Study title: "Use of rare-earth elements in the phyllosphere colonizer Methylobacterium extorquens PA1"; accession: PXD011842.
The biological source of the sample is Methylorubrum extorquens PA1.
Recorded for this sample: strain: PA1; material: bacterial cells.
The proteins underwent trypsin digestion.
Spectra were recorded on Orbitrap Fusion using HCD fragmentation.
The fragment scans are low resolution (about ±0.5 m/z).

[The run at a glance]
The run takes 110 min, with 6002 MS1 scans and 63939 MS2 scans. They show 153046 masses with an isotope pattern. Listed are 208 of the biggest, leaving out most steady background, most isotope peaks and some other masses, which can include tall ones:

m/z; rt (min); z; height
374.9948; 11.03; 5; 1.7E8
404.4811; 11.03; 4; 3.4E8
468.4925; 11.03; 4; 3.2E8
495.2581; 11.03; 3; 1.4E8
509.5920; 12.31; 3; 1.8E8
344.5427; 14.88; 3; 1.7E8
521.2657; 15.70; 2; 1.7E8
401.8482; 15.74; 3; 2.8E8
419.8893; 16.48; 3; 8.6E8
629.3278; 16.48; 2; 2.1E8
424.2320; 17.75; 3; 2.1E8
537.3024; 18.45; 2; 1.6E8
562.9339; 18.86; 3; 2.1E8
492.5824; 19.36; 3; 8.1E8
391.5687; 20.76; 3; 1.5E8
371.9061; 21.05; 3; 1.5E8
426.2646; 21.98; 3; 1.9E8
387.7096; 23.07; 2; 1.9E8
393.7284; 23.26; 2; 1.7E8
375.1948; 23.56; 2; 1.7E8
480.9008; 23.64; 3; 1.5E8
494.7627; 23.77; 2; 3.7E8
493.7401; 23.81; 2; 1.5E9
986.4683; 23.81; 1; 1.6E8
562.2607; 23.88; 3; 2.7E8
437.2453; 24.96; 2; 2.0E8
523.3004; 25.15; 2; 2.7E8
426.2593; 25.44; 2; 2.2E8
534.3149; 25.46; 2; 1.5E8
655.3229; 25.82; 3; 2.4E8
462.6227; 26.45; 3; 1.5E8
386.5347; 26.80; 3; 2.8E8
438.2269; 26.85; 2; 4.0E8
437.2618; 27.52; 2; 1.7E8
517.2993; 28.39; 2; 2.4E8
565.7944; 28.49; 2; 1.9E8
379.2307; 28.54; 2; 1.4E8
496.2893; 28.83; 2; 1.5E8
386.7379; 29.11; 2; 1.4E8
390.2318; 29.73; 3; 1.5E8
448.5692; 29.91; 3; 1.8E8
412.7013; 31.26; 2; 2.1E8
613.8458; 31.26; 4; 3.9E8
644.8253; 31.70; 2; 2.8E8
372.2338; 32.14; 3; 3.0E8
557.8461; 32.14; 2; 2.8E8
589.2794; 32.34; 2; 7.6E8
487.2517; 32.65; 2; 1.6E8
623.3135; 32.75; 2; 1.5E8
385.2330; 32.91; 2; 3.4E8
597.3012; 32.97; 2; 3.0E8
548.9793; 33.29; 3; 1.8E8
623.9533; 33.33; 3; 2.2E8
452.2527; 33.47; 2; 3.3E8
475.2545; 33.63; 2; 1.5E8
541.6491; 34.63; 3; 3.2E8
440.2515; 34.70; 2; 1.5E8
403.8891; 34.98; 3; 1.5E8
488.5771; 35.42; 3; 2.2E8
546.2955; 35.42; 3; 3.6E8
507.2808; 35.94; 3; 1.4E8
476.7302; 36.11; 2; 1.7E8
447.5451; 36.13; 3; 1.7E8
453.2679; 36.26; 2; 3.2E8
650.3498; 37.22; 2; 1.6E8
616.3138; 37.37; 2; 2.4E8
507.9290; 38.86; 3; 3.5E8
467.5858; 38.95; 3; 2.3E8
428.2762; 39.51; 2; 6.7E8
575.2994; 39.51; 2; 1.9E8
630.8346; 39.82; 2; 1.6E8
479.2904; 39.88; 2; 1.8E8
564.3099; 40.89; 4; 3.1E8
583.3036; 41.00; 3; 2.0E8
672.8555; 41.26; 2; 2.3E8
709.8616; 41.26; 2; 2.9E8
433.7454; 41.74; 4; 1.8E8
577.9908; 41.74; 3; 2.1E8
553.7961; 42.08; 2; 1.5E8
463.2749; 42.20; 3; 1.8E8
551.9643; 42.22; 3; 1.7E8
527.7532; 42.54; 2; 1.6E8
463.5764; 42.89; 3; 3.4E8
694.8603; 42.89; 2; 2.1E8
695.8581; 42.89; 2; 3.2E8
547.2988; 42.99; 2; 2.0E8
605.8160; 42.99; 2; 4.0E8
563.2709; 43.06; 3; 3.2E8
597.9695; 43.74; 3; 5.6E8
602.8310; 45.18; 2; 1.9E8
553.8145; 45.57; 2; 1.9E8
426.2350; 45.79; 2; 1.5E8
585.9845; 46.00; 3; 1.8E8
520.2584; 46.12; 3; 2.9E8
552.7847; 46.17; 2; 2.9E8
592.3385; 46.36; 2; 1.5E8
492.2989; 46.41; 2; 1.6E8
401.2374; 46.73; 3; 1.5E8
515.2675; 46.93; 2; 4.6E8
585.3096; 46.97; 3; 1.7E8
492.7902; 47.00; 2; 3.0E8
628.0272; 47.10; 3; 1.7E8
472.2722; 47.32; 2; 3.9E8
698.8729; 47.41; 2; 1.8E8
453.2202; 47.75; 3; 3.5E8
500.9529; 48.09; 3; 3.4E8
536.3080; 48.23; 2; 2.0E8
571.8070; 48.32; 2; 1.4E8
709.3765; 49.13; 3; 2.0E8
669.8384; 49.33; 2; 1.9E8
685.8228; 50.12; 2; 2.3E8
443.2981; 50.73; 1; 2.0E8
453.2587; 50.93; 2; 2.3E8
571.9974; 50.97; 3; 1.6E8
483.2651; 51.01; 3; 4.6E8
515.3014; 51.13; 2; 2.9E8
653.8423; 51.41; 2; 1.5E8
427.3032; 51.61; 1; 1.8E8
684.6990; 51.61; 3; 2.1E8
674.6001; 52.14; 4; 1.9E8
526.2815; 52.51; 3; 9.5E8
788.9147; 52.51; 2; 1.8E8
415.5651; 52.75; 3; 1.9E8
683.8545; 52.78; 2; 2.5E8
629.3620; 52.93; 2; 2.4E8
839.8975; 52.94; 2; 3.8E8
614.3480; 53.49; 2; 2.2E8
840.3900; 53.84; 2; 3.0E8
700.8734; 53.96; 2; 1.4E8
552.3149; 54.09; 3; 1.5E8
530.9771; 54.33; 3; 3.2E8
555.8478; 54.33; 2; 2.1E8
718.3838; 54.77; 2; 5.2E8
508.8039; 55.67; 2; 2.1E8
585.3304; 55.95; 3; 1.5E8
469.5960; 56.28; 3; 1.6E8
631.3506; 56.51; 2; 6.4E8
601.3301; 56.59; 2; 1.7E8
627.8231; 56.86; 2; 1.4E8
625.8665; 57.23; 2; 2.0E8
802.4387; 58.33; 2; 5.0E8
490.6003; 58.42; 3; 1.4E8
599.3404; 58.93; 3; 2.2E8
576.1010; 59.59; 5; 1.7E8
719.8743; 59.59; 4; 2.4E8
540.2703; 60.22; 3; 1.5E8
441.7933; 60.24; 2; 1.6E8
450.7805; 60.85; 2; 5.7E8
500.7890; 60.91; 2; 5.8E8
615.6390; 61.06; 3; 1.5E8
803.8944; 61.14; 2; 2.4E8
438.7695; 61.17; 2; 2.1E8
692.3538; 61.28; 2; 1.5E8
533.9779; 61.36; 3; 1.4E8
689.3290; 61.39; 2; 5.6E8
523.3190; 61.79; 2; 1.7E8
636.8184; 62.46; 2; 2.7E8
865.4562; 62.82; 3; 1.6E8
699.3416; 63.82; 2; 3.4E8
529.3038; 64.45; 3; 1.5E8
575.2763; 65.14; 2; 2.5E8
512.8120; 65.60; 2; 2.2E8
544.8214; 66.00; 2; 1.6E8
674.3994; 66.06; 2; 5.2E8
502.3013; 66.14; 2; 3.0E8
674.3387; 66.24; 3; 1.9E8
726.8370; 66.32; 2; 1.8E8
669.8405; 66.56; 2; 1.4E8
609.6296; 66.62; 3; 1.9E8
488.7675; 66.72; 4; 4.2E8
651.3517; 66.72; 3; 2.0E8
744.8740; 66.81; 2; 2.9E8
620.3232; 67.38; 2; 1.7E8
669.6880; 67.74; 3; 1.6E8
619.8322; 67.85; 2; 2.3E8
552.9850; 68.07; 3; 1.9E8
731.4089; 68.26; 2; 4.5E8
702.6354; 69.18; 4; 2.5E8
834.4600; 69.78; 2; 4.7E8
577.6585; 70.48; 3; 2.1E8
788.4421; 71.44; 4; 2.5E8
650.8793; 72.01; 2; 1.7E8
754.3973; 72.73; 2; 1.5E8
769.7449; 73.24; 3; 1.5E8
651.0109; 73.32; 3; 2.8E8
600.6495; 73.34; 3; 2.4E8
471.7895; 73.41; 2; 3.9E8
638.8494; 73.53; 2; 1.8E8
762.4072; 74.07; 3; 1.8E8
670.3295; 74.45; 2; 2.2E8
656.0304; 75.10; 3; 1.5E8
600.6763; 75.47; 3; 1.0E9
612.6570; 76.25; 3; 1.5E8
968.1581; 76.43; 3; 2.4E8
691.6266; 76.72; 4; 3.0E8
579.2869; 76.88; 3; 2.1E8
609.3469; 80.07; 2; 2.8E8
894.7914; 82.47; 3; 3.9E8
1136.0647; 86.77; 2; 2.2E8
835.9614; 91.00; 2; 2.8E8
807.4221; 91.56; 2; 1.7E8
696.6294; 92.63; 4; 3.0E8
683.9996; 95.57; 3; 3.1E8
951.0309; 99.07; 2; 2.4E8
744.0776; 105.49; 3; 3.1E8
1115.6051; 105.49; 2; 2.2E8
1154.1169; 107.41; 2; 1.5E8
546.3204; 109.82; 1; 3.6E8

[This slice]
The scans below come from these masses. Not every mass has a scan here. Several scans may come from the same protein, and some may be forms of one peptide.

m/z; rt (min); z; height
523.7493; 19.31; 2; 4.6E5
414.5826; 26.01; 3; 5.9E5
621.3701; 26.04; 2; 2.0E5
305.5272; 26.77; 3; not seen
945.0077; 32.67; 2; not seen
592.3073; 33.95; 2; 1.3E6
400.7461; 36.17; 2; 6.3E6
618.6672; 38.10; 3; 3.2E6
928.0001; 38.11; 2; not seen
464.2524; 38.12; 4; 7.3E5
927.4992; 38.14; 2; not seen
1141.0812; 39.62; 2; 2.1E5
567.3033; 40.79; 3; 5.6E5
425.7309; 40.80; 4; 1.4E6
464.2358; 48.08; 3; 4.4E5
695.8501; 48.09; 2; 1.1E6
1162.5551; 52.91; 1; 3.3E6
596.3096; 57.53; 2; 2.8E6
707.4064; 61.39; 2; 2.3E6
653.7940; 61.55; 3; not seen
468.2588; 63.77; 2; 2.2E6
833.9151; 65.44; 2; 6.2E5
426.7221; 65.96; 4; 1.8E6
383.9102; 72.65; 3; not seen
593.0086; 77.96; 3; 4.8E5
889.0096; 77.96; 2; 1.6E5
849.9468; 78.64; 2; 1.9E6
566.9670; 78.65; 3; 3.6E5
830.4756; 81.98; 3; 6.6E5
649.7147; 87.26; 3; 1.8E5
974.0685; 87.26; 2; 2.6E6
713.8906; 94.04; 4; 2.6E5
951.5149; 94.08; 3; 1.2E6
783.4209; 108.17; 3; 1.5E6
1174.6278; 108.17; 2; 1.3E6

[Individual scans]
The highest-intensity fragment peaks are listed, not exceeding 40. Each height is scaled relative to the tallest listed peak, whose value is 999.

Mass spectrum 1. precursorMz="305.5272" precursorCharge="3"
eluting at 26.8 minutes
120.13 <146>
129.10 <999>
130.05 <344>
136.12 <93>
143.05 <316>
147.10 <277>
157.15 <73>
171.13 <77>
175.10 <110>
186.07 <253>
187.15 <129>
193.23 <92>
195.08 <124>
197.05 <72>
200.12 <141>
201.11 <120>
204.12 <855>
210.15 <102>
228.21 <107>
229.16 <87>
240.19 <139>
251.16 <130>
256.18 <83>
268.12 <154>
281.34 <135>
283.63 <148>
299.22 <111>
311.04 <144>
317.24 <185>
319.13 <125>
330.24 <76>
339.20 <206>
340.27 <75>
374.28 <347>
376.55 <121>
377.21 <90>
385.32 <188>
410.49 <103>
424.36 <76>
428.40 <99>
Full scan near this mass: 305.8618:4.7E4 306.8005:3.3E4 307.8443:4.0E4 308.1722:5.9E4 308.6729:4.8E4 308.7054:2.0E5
Peak assignments: [(147.10, "y1"), (204.12, "y2"), (317.24, "y3"), (374.28, "y4"), (200.12, "b2"), (129.10, "y1-H2O"), (299.22, "b3 or y3-H2O")]
Ranked matches:
1. AKVELGLGK, 99%
Protein: SsrA-binding protein (smpB, A9VYY7, Methylorubrum extorquens)

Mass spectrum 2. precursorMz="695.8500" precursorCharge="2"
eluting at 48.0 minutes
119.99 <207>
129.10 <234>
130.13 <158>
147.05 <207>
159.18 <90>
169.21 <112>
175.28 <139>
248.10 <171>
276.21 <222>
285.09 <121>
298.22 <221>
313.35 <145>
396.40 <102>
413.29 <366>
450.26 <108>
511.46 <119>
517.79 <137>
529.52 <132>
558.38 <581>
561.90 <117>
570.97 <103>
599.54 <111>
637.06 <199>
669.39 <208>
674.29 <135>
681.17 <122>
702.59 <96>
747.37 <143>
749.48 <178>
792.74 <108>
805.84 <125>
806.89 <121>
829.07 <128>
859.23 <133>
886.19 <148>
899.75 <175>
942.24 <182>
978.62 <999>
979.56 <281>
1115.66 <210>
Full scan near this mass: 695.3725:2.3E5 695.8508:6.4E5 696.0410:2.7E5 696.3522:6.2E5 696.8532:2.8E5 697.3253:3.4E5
Peak assignments: [(175.28, "y1"), (276.21, "y2"), (978.62, "y10"), (413.29, "b4"), (1115.66, "b12"), (558.38, "y5-NH3"), (396.40, "b4-NH3"), (979.56, "y10 13C")]
Ranked matches:
1. NVAQASSGTAEVTR, 90%
Protein: Methyl-accepting chemotaxis protein (BK022_07415, A0A1S1P6B6, Methylorubrum extorquens)

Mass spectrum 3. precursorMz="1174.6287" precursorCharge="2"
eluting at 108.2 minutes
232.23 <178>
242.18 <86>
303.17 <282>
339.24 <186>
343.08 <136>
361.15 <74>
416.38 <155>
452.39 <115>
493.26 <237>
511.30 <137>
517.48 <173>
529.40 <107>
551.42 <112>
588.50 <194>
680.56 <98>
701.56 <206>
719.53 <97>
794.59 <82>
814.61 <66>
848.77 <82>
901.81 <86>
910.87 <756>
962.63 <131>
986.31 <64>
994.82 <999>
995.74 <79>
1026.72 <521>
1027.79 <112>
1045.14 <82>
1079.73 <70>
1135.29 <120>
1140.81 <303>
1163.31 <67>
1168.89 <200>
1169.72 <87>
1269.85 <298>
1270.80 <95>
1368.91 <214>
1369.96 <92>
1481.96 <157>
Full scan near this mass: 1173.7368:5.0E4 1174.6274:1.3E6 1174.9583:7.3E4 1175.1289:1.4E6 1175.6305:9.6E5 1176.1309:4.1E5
Peak assignments: [(303.17, "y3"), (416.38, "y4"), (517.48, "y5"), (588.50, "y6"), (701.56, "y7"), (814.61, "y8"), (1026.72, "y10"), (1140.81, "y11"), (1269.85, "y12"), (1368.91, "y13"), (1481.96, "y14"), (910.87, "y17++"), (994.82, "y19++"), (1045.14, "y20++"), (361.15, "b4"), (529.40, "b6"), (1079.73, "b11"), (901.81, "y17-H2O++"), (242.18, "b3-H2O"), (511.30, "b6-H2O"), (962.63, "b10-H2O"), (232.23, "y2 or a3"), (1027.79, "y10 13C"), (1270.80, "y12 13C"), (1369.96, "y13 13C")]
Ranked matches:
1. DGSTPAPLQLVENPDILATIAGR, 99%
Protein: Coenzyme A biosynthesis bifunctional protein CoaBC (coaBC, B7L2M7, Methylorubrum extorquens)

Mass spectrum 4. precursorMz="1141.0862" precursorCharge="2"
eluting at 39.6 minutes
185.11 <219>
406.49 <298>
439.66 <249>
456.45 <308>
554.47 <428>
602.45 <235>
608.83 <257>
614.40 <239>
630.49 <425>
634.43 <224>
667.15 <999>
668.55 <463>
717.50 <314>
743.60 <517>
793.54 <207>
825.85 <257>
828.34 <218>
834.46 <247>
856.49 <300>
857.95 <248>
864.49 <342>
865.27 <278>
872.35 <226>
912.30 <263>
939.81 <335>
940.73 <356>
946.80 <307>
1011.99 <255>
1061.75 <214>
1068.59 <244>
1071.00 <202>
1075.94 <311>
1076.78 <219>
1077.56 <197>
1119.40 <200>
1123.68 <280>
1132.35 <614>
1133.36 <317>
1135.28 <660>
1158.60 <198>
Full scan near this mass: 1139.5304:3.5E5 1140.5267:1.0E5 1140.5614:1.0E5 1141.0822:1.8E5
Peak assignments: no ion series assigned
Ranked matches: none found

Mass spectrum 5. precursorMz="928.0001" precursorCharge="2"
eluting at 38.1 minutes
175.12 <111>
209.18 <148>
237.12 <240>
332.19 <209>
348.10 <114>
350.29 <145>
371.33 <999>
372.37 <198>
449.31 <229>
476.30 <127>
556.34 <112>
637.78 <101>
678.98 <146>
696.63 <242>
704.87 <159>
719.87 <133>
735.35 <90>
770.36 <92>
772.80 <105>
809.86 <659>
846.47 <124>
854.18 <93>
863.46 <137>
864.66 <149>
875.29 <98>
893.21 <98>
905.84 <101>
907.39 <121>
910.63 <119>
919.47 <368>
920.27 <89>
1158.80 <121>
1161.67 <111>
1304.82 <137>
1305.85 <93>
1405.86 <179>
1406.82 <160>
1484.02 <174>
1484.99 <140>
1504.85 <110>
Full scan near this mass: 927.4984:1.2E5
Peak assignments: [(175.12, "y1"), (371.33, "y3"), (696.63, "y6"), (1304.82, "y12"), (1405.86, "y13"), (1504.85, "y14"), (809.86, "y15++"), (237.12, "b2"), (350.29, "b3"), (449.31, "b4"), (1158.80, "b11"), (1484.02, "b14"), (332.19, "b3-H2O"), (209.18, "a2"), (864.66, "a9"), (919.47, "prec-NH3++"), (372.37, "y3 13C"), (1305.85, "y12 13C"), (1406.82, "y13 13C"), (1484.99, "b14 13C")]
Ranked matches:
1. HVLVTSGPTHEPIDPVR with an M+1 precursor, 99%
Protein: Coenzyme A biosynthesis bifunctional protein CoaBC (coaBC, B7L2M7, Methylorubrum extorquens)

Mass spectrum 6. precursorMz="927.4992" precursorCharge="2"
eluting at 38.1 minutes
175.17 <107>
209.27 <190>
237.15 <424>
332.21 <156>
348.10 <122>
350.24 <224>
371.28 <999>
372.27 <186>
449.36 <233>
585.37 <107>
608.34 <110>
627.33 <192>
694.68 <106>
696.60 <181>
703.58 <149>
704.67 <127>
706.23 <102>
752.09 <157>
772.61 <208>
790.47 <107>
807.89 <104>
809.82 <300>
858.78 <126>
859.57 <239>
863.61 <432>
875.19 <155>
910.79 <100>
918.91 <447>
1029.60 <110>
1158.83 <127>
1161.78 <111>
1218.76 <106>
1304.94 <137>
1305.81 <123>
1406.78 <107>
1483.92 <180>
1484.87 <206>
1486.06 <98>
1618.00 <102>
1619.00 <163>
Peak assignments: [(175.17, "y1"), (371.28, "y3"), (696.60, "y6"), (1304.94, "y12"), (703.58, "y13++"), (1618.00, "y15"), (809.82, "y15++"), (237.15, "b2"), (350.24, "b3"), (449.36, "b4"), (1029.60, "b10"), (1158.83, "b11"), (1483.92, "b14"), (332.21, "b3-H2O"), (209.27, "a2"), (694.68, "b7 or y13-H2O++"), (918.91, "prec-H2O++"), (372.27, "y3 13C"), (1305.81, "y12 13C"), (1484.87, "b14 13C")]
Ranked matches:
1. HVLVTSGPTHEPIDPVR, 99%
Protein: Coenzyme A biosynthesis bifunctional protein CoaBC (coaBC, B7L2M7, Methylorubrum extorquens)

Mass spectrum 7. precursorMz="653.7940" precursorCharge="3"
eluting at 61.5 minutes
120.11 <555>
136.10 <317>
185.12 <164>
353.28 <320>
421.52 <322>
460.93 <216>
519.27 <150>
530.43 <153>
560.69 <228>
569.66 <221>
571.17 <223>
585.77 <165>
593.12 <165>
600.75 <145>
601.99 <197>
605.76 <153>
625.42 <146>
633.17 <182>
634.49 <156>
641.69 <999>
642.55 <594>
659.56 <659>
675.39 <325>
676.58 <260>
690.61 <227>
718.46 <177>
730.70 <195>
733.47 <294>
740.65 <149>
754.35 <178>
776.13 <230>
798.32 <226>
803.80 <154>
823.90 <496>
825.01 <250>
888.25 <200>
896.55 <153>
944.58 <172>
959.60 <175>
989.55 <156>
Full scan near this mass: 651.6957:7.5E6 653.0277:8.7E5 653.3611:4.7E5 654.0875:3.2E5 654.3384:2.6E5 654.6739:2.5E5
Peak assignments: no ion series assigned
Ranked matches: no reliable match

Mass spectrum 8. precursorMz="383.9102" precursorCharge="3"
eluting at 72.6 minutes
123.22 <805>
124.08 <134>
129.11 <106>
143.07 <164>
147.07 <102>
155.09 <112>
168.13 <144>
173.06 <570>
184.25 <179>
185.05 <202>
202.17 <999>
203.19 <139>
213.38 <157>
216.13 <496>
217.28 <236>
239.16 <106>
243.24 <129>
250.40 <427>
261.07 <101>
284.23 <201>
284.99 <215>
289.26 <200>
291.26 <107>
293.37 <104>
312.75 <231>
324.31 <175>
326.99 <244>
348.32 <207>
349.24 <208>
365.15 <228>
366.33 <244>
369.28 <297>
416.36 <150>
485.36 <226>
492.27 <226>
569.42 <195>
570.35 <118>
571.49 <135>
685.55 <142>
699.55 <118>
Peak assignments: no ion series assigned
Ranked matches: none found

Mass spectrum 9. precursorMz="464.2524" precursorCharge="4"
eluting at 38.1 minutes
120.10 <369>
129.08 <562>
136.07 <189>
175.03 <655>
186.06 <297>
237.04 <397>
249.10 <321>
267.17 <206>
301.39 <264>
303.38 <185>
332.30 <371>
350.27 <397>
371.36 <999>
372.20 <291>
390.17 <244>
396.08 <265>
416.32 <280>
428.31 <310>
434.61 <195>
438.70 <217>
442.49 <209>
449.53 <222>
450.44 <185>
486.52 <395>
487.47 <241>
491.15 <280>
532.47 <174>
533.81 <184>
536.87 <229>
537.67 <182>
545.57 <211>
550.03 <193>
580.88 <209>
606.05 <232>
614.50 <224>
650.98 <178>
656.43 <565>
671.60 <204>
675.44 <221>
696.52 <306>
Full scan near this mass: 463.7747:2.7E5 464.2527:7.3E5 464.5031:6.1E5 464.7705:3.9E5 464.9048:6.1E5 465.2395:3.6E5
The same neutral mass as scan 6, in a different charge state and at about the same time. Shared peaks include scan 6's b2, b3, b4, y1, y3 and y6.
Peak assignments: [(175.03, "y1"), (371.36, "y3"), (486.52, "y4"), (696.52, "y6"), (580.88, "y10++"), (237.04, "b2"), (350.27, "b3"), (449.53, "b4"), (332.30, "b3-H2O"), (532.47, "y9++ or b5-H2O"), (372.20, "y3 13C")]
Ranked matches:
1. HVLVTSGPTHEPIDPVR, 99%
Protein: Coenzyme A biosynthesis bifunctional protein CoaBC (coaBC, B7L2M7, Methylorubrum extorquens)

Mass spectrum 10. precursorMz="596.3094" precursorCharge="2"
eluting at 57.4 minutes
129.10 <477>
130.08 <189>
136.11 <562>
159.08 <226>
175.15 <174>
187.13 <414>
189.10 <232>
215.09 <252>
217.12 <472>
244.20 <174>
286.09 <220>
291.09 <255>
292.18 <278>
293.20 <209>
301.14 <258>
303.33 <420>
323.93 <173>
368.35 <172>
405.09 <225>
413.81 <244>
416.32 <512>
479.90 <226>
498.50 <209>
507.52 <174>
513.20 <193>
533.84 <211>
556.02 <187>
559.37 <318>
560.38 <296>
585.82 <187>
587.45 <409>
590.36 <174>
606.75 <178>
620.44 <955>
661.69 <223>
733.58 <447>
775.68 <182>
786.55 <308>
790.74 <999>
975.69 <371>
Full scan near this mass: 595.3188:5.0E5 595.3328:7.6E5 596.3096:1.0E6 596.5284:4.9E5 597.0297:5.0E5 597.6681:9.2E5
Peak assignments: [(175.15, "y1"), (303.33, "y3"), (416.32, "y4"), (620.44, "y6"), (733.58, "y7"), (790.74, "y8"), (975.69, "y10"), (217.12, "b2"), (189.10, "a2"), (587.45, "prec-H2O++")]
Ranked matches:
1. SEGQGLGFLAGR, 98%
Protein: Coenzyme A biosynthesis bifunctional protein CoaBC (coaBC, B7L2M7, Methylorubrum extorquens)

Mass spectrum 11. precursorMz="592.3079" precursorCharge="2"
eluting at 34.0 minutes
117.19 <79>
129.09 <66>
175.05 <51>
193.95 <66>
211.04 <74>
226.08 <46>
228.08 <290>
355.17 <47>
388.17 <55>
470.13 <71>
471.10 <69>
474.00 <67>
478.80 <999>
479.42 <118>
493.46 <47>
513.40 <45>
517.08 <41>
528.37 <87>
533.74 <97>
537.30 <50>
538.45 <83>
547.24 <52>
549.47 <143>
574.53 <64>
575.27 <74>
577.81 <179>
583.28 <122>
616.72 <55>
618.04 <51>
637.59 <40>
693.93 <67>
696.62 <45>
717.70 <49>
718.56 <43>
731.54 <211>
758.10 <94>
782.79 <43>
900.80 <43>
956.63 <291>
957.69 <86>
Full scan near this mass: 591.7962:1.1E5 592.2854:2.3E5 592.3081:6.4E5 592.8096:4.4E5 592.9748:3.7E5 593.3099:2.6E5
Peak assignments: [(175.05, "y1"), (388.17, "y3"), (731.54, "y6"), (956.63, "y8"), (478.80, "y8++"), (228.08, "b2"), (211.04, "b2-NH3"), (583.28, "prec-H2O++"), (957.69, "y8 13C")]
Ranked matches:
1. VQPQDIDNVR, 98%
Protein: Membrane fusion protein (MFP) family protein (BK022_07925, A0A1S1P756, Methylorubrum extorquens)

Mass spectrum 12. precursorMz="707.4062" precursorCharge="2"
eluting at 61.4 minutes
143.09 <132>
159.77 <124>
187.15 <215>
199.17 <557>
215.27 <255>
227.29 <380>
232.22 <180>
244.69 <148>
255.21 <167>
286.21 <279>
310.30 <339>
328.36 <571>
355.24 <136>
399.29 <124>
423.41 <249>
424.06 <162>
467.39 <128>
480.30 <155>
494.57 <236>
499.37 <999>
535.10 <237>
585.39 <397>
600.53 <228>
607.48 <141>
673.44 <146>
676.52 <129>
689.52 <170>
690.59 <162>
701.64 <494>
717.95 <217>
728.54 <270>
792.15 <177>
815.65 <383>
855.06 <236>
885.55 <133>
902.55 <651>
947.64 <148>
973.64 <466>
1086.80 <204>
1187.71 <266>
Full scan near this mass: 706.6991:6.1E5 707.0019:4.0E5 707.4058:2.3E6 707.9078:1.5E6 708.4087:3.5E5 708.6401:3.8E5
Peak assignments: [(232.22, "y2"), (499.37, "y5"), (600.53, "y6"), (701.64, "y7"), (815.65, "y8"), (902.55, "y9"), (973.64, "y10"), (1086.80, "y11"), (1187.71, "y12"), (227.29, "b2"), (328.36, "b3"), (215.27, "y2-NH3"), (399.29, "y8-H2O++"), (885.55, "y9-NH3"), (535.10, "y11-H2O++"), (310.30, "b3-H2O"), (423.41, "b4-H2O"), (494.57, "b5-H2O"), (199.17, "a2")]
Ranked matches:
1. LLTLASNTTPGLGR, 99%
Protein: Uncharacterized protein (BK022_20745, A0A1S1P0M4, Methylorubrum extorquens)

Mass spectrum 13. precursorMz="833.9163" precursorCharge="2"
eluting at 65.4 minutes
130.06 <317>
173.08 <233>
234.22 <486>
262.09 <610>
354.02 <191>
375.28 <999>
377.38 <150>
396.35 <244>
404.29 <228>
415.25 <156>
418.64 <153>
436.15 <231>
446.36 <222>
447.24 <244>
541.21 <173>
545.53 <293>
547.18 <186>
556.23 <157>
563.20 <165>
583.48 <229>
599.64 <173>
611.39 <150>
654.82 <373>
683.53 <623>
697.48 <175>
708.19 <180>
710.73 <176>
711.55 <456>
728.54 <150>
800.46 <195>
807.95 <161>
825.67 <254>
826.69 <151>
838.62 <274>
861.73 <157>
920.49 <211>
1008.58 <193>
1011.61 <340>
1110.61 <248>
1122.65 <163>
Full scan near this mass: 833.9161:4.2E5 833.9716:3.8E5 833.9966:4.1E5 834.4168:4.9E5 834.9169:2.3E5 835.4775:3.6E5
Peak assignments: [(838.62, "y7"), (1008.58, "y9"), (1122.65, "y10"), (611.39, "y11++"), (262.09, "b2"), (375.28, "b3"), (446.36, "b4"), (545.53, "b5"), (234.22, "a2")]
Ranked matches:
1. NFIAVNGLGAEYNER, 99%
Protein: Uncharacterized protein (BK022_20745, A0A1S1P0M4, Methylorubrum extorquens)

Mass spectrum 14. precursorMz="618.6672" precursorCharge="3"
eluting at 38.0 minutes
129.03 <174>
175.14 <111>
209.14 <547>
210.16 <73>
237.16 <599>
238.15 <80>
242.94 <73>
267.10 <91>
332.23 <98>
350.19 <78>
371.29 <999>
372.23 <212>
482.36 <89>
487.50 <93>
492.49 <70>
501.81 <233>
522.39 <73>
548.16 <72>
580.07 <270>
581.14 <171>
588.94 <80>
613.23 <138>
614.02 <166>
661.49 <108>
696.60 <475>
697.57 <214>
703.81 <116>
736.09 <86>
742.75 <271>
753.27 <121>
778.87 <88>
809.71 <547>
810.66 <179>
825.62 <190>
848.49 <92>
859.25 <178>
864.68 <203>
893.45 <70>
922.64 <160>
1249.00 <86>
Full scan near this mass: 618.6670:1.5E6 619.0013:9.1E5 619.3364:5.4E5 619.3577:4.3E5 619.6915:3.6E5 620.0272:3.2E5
The same neutral mass as scan 9, at another charge and at about the same time. Shared peaks include that scan's b2, b3, y1, y3 and y6.
Peak assignments: [(175.14, "y1"), (371.29, "y3"), (696.60, "y6"), (825.62, "y7"), (703.81, "y13++"), (753.27, "y14++"), (809.71, "y15++"), (859.25, "y16++"), (237.16, "b2"), (350.19, "b3"), (580.07, "b11++"), (742.75, "b14++"), (332.23, "b3-H2O"), (209.14, "a2"), (522.39, "a5"), (372.23, "y3 13C"), (697.57, "y6 13C")]
Ranked matches:
1. HVLVTSGPTHEPIDPVR, 99%
Protein: Coenzyme A biosynthesis bifunctional protein CoaBC (coaBC, B7L2M7, Methylorubrum extorquens)

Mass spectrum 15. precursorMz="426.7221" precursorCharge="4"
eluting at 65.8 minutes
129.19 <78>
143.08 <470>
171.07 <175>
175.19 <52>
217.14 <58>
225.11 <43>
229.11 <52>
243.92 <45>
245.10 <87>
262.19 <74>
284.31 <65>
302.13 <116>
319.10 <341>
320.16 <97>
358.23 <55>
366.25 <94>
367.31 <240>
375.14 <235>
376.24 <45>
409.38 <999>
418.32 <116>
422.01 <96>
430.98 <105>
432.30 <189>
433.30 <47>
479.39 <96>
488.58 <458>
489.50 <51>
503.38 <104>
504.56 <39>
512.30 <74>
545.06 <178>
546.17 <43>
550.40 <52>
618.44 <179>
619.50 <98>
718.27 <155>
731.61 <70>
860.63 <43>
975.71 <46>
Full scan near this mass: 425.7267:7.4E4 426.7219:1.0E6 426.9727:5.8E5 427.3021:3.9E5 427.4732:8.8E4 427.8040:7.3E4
Peak assignments: no ion series assigned
Ranked matches: unidentified

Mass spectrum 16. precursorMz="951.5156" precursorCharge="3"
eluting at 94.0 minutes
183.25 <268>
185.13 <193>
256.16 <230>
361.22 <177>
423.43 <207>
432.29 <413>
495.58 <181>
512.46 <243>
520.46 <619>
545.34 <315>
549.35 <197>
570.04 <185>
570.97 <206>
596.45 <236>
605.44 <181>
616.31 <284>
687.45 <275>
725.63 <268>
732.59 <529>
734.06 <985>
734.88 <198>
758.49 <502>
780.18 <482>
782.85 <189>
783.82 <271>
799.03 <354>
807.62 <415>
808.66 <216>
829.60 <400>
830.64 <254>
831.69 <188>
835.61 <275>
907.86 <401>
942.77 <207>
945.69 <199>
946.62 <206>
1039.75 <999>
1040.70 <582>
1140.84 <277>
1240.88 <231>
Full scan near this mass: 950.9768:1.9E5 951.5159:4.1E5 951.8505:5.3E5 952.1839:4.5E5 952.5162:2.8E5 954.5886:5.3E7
Peak assignments: [(361.22, "y3"), (432.29, "y4"), (545.34, "y5"), (616.31, "y6"), (687.45, "y7"), (758.49, "y8"), (829.60, "y9"), (942.77, "y10"), (1039.75, "y11"), (520.46, "y11++"), (1140.84, "y12"), (570.97, "y12++"), (512.46, "b5"), (835.61, "b8"), (570.04, "b11++"), (605.44, "b12++"), (734.06, "b14++"), (807.62, "b15++"), (907.86, "b17++"), (945.69, "prec-H2O+++"), (830.64, "y9 13C"), (1040.70, "y11 13C")]
Ranked matches:
1. GAQVRPLLTDSAQEFVTPLAAAALAGER, 99%
Protein: Coenzyme A biosynthesis bifunctional protein CoaBC (coaBC, B7L2M7, Methylorubrum extorquens)

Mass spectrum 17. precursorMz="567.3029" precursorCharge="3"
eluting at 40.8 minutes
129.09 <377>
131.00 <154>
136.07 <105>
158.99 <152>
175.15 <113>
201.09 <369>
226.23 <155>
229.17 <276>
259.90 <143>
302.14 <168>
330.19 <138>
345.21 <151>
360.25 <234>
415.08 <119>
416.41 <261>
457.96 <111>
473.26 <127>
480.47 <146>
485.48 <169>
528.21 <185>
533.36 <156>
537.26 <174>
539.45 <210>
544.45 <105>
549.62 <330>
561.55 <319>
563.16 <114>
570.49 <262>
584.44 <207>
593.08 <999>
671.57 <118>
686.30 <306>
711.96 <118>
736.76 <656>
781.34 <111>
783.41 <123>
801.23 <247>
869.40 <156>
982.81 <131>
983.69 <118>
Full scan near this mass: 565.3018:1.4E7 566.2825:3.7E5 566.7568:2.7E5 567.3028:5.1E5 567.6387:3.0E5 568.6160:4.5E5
Peak assignments: [(175.15, "y1"), (345.21, "y3"), (480.47, "y8++"), (544.45, "y9++"), (593.08, "y10++"), (686.30, "y11++"), (457.96, "y11+++"), (736.76, "y12++"), (801.23, "y13++"), (229.17, "b2"), (330.19, "b3"), (485.48, "b8++"), (549.62, "b9++"), (201.09, "a2"), (302.14, "a3 or y5++"), (561.55, "prec-H2O+++"), (158.99, "imm W")]
Ranked matches:
1. VETWPKLDKEEVAR, 99%
Protein: Coenzyme A biosynthesis bifunctional protein CoaBC (coaBC, B7L2M7, Methylorubrum extorquens)

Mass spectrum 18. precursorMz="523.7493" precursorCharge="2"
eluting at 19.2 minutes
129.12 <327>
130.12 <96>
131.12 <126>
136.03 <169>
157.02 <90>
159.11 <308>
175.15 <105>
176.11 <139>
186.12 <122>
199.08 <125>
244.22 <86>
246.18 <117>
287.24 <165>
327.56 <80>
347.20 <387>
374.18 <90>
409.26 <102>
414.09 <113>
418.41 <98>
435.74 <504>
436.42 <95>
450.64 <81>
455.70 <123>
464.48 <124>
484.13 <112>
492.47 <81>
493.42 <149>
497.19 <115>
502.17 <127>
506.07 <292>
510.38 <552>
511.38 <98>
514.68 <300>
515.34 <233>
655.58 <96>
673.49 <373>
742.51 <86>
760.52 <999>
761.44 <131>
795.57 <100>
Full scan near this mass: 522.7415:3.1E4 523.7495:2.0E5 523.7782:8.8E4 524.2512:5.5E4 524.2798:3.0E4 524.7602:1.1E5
Peak assignments: [(175.15, "y1"), (246.18, "y2"), (347.20, "y3"), (510.38, "y4"), (673.49, "y5"), (760.52, "y6"), (159.11, "b2"), (287.24, "b3"), (374.18, "b4"), (493.42, "y4-NH3"), (742.51, "y6-H2O"), (131.12, "a2"), (514.68, "prec-H2O++"), (136.03, "imm Y"), (511.38, "y4 13C"), (761.44, "y6 13C")]
Ranked matches:
1. TGQSYYTAR, 99%
Protein: Membrane fusion protein (MFP) family protein (BK022_07925, A0A1S1P756, Methylorubrum extorquens)

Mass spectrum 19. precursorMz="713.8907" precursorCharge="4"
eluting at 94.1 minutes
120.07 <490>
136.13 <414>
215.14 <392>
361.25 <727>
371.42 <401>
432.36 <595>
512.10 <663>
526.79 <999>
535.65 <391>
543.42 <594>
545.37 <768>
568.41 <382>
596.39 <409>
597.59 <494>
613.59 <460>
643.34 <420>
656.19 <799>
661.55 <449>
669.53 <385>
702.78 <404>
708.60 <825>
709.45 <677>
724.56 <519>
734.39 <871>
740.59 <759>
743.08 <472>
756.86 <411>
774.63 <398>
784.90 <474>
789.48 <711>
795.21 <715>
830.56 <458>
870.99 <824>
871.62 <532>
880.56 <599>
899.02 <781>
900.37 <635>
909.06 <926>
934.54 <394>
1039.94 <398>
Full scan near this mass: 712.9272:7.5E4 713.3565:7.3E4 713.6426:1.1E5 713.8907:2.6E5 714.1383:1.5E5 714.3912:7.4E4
Same neutral mass as scan 16, at another charge and at about the same time. Recurring here: scan 16's y3, y4 and y5.
Peak assignments: [(361.25, "y3"), (432.36, "y4"), (545.37, "y5"), (909.06, "y26+++"), (669.53, "b13++"), (120.07, "imm F")]
Ranked matches:
1. GAQVRPLLTDSAQEFVTPLAAAALAGER, 90%
Protein: Coenzyme A biosynthesis bifunctional protein CoaBC (coaBC, B7L2M7, Methylorubrum extorquens)

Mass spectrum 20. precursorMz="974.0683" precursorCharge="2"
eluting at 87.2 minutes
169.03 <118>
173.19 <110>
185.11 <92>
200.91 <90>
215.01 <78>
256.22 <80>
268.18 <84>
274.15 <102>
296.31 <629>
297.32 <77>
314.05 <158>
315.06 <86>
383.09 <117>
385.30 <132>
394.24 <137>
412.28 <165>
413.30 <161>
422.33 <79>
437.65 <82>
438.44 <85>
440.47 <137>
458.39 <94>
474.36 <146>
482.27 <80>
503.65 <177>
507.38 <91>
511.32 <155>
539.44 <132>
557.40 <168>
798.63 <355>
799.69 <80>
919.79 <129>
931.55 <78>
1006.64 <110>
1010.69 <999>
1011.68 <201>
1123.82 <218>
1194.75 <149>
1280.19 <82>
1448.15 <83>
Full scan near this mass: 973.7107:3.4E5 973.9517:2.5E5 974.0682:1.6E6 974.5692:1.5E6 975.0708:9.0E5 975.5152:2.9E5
Peak assignments: [(274.15, "y2"), (474.36, "y4"), (798.63, "y8"), (1010.69, "y10"), (1123.82, "y11"), (1194.75, "y12"), (314.05, "b3"), (557.40, "b6"), (256.22, "y2-H2O"), (296.31, "b3-H2O"), (482.27, "b5-H2O"), (539.44, "b6-H2O"), (919.79, "b10-H2O"), (173.19, "a2"), (385.30, "a4"), (1006.64, "a11"), (799.69, "y8 13C"), (1011.68, "y10 13C")]
Ranked matches:
1. VTLVSGPVAIPDPAGVTVVR, 99%
Protein: a variant or close relative of Coenzyme A biosynthesis bifunctional protein CoaBC (coaBC, B7L2M7, Methylorubrum extorquens)

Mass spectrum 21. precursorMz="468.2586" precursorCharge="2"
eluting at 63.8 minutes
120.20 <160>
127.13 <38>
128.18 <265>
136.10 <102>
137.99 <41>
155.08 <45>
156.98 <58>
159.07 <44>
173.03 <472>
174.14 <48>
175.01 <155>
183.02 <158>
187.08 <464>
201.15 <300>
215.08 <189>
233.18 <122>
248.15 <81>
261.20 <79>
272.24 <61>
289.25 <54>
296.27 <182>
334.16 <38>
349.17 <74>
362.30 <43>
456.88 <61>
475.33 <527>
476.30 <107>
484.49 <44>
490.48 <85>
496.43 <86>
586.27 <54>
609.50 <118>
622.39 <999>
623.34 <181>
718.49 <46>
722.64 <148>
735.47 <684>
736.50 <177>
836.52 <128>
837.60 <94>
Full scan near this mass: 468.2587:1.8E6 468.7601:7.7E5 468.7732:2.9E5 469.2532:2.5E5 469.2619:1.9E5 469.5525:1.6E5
Peak assignments: [(289.25, "y2"), (475.33, "y3"), (622.39, "y4"), (735.47, "y5"), (836.52, "y6"), (201.15, "b2"), (272.24, "y2-NH3"), (718.49, "y5-NH3"), (296.27, "b3-H2O"), (173.03, "a2"), (120.20, "imm F"), (159.07, "imm W"), (476.30, "y3 13C"), (623.34, "y4 13C"), (736.50, "y5 13C")]
Ranked matches:
1. VTLFWNR, 99%
Protein: Argininosuccinate lyase (KEC54_03350, A0AAX3WIJ0, Methylorubrum extorquens)

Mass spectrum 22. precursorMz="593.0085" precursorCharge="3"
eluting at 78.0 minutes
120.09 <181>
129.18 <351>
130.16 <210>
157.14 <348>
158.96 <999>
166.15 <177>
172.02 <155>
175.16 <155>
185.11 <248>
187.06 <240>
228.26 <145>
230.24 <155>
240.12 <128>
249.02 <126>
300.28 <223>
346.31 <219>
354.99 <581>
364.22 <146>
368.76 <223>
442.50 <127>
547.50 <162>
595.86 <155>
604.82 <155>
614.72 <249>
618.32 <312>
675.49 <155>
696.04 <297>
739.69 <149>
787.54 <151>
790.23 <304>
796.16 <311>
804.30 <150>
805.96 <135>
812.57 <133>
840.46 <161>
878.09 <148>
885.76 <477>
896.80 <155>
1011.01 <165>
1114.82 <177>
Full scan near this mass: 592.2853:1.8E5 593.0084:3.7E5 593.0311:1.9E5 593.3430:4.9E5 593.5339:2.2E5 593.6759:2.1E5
Peak assignments: [(166.15, "y3++"), (230.24, "y4++"), (675.49, "y6"), (885.76, "y8"), (1114.82, "y10"), (614.72, "y11++"), (696.04, "y12++"), (739.69, "y13++"), (796.16, "y14++"), (187.06, "b2"), (300.28, "b3"), (129.18, "y1-H2O")]
Ranked matches:
1. SVLSYLTKPLTDQIAK, 99%
Protein: Membrane fusion protein (MFP) family protein (BK022_07925, A0A1S1P756, Methylorubrum extorquens)

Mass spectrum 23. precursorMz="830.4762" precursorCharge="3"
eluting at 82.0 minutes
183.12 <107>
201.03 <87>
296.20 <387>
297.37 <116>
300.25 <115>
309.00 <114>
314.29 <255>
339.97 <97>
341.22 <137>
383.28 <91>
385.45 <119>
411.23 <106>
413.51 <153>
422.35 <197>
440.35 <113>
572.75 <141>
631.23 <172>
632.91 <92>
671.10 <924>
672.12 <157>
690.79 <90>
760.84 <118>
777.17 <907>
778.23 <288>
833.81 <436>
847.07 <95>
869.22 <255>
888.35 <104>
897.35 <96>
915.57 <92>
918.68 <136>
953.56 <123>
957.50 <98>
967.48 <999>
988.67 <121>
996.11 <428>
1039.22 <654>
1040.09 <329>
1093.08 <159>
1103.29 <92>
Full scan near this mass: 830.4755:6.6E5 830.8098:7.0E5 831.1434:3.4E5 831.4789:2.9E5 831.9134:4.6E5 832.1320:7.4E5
Peak assignments: [(915.57, "y8"), (671.10, "y13++"), (777.17, "y15++"), (833.81, "y16++"), (869.22, "y17++"), (918.68, "y18++"), (967.48, "y19++"), (1039.22, "y21++"), (201.03, "b2"), (314.29, "b3"), (183.12, "b2-H2O"), (296.20, "b3-H2O")]
Ranked matches:
1. VTLVSGPVAIPDPAGVTVVRVESAR, 90%
Protein: a variant or close relative of Coenzyme A biosynthesis bifunctional protein CoaBC (coaBC, B7L2M7, Methylorubrum extorquens)

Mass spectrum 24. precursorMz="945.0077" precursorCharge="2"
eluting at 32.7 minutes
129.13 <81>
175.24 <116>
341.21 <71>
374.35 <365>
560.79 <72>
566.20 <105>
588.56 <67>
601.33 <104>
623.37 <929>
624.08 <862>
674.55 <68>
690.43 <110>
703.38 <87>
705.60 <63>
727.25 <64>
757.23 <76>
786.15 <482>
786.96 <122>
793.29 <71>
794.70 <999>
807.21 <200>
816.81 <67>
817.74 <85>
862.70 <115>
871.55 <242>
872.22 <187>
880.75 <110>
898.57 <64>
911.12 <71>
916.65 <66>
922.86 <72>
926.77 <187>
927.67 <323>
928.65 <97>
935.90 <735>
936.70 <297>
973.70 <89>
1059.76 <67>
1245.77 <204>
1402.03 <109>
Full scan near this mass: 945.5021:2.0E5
Peak assignments: no ion series assigned
Ranked matches: no reliable match

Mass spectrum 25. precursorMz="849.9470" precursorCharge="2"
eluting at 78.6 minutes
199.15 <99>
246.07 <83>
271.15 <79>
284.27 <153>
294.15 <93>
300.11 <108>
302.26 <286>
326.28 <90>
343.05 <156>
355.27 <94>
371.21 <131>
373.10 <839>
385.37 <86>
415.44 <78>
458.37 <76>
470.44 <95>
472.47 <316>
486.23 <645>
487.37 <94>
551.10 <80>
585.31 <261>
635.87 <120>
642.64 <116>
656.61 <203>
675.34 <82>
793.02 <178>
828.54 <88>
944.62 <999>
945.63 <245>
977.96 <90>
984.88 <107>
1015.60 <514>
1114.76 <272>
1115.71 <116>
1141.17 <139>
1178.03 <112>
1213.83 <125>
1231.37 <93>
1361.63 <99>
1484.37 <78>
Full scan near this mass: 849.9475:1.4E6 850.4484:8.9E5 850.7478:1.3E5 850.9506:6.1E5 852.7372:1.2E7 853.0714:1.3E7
Peak assignments: [(246.07, "y2"), (675.34, "y6"), (944.62, "y9"), (1015.60, "y10"), (1114.76, "y11"), (1213.83, "y12"), (302.26, "b3"), (373.10, "b4"), (486.23, "b5"), (585.31, "b6"), (472.47, "y4-H2O"), (415.44, "y8-H2O++"), (284.27, "b3-H2O"), (355.27, "b4-H2O"), (458.37, "a5"), (656.61, "a7"), (487.37, "b5 13C"), (945.63, "y9 13C"), (1115.71, "y11 13C")]
Ranked matches:
1. DADAIVVAPATANLMAR, 99%
Protein: Coenzyme A biosynthesis bifunctional protein CoaBC (coaBC, B7L2M7, Methylorubrum extorquens)

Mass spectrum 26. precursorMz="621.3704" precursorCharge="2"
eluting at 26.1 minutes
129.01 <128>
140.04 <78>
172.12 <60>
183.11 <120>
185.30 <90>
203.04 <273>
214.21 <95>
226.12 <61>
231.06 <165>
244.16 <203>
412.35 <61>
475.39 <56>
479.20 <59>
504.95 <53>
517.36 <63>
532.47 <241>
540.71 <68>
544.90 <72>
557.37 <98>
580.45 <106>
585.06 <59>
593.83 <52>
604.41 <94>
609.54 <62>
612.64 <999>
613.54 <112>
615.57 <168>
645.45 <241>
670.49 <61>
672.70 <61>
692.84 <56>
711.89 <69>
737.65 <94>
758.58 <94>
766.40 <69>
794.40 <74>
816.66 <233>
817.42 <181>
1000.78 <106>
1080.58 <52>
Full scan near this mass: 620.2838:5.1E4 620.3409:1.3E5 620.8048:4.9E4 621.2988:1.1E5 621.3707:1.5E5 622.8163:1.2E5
Peak assignments: [(475.39, "y4"), (532.47, "y5"), (645.45, "y6"), (758.58, "y7"), (1000.78, "y9"), (557.37, "y10++"), (580.45, "b5-NH3"), (214.21, "a2"), (612.64, "prec-H2O++")]
Ranked matches:
1. QINKLIGATQR, 99%
Protein: SsrA-binding protein (smpB, A9VYY7, Methylorubrum extorquens)

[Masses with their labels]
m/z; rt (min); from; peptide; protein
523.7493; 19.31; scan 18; TGQSYYTAR; Membrane fusion protein (MFP) family protein (A0A1S1P756)
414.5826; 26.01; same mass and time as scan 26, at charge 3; QINKLIGATQR; smpB
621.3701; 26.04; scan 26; QINKLIGATQR; smpB
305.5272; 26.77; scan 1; AKVELGLGK; smpB
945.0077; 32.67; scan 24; not assigned; -
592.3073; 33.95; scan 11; VQPQDIDNVR; Membrane fusion protein (MFP) family protein (A0A1S1P756)
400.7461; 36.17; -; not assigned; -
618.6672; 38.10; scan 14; HVLVTSGPTHEPIDPVR; coaBC
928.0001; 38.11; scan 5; HVLVTSGPTHEPIDPVR with an M+1 precursor; coaBC
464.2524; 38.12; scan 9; HVLVTSGPTHEPIDPVR; coaBC
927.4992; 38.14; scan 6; HVLVTSGPTHEPIDPVR; coaBC
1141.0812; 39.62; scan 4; not assigned; -
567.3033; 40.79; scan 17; VETWPKLDKEEVAR; coaBC
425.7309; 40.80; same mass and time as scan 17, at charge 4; VETWPKLDKEEVAR; coaBC
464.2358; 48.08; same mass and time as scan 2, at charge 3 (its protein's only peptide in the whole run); NVAQASSGTAEVTR; Methyl-accepting chemotaxis protein (A0A1S1P6B6) (rests on one peptide)
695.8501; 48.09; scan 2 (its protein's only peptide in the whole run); NVAQASSGTAEVTR; Methyl-accepting chemotaxis protein (A0A1S1P6B6) (rests on one peptide)
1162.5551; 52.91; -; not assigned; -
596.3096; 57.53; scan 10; SEGQGLGFLAGR; coaBC
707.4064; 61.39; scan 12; LLTLASNTTPGLGR; Uncharacterized protein (A0A1S1P0M4)
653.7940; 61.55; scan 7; not assigned; -
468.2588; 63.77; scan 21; VTLFWNR; Argininosuccinate lyase (A0AAX3WIJ0)
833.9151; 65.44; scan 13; NFIAVNGLGAEYNER; Uncharacterized protein (A0A1S1P0M4)
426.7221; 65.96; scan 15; not assigned; -
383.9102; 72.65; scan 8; not assigned; -
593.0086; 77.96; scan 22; SVLSYLTKPLTDQIAK; Membrane fusion protein (MFP) family protein (A0A1S1P756)
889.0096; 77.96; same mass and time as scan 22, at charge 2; SVLSYLTKPLTDQIAK; Membrane fusion protein (MFP) family protein (A0A1S1P756)
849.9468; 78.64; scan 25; DADAIVVAPATANLMAR; coaBC
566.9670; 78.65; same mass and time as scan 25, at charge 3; DADAIVVAPATANLMAR; coaBC
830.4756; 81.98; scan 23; VTLVSGPVAIPDPAGVTVVRVESAR; a variant or close relative of coaBC
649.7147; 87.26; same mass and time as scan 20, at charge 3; VTLVSGPVAIPDPAGVTVVR; a variant or close relative of coaBC
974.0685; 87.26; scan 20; VTLVSGPVAIPDPAGVTVVR; a variant or close relative of coaBC
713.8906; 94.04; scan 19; GAQVRPLLTDSAQEFVTPLAAAALAGER; coaBC
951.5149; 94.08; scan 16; GAQVRPLLTDSAQEFVTPLAAAALAGER; coaBC
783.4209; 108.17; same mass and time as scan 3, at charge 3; DGSTPAPLQLVENPDILATIAGR; coaBC
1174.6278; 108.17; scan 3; DGSTPAPLQLVENPDILATIAGR; coaBC

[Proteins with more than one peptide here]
- Scans 1 and 26: 2 peptides of SsrA-binding protein (smpB, A9VYY7, Methylorubrum extorquens). These scans cover residues 93-103 and 121-129 of its 157 residues.
- Scans 3, 5, 6, 9, 10, 14, 16, 17, 19, 20, 23 and 25: 8 peptides of Coenzyme A biosynthesis bifunctional protein CoaBC (coaBC, B7L2M7, Methylorubrum extorquens) or of its close relatives.
- Scans 11, 18 and 22: 3 peptides of Membrane fusion protein (MFP) family protein (BK022_07925, A0A1S1P756, Methylorubrum extorquens). These scans cover residues 345-354, 391-399 and 431-446 of its 451 residues.
- Scans 12 and 13: 2 peptides of Uncharacterized protein (BK022_20745, A0A1S1P0M4, Methylorubrum extorquens). These scans cover residues 102-130 of its 181 residues.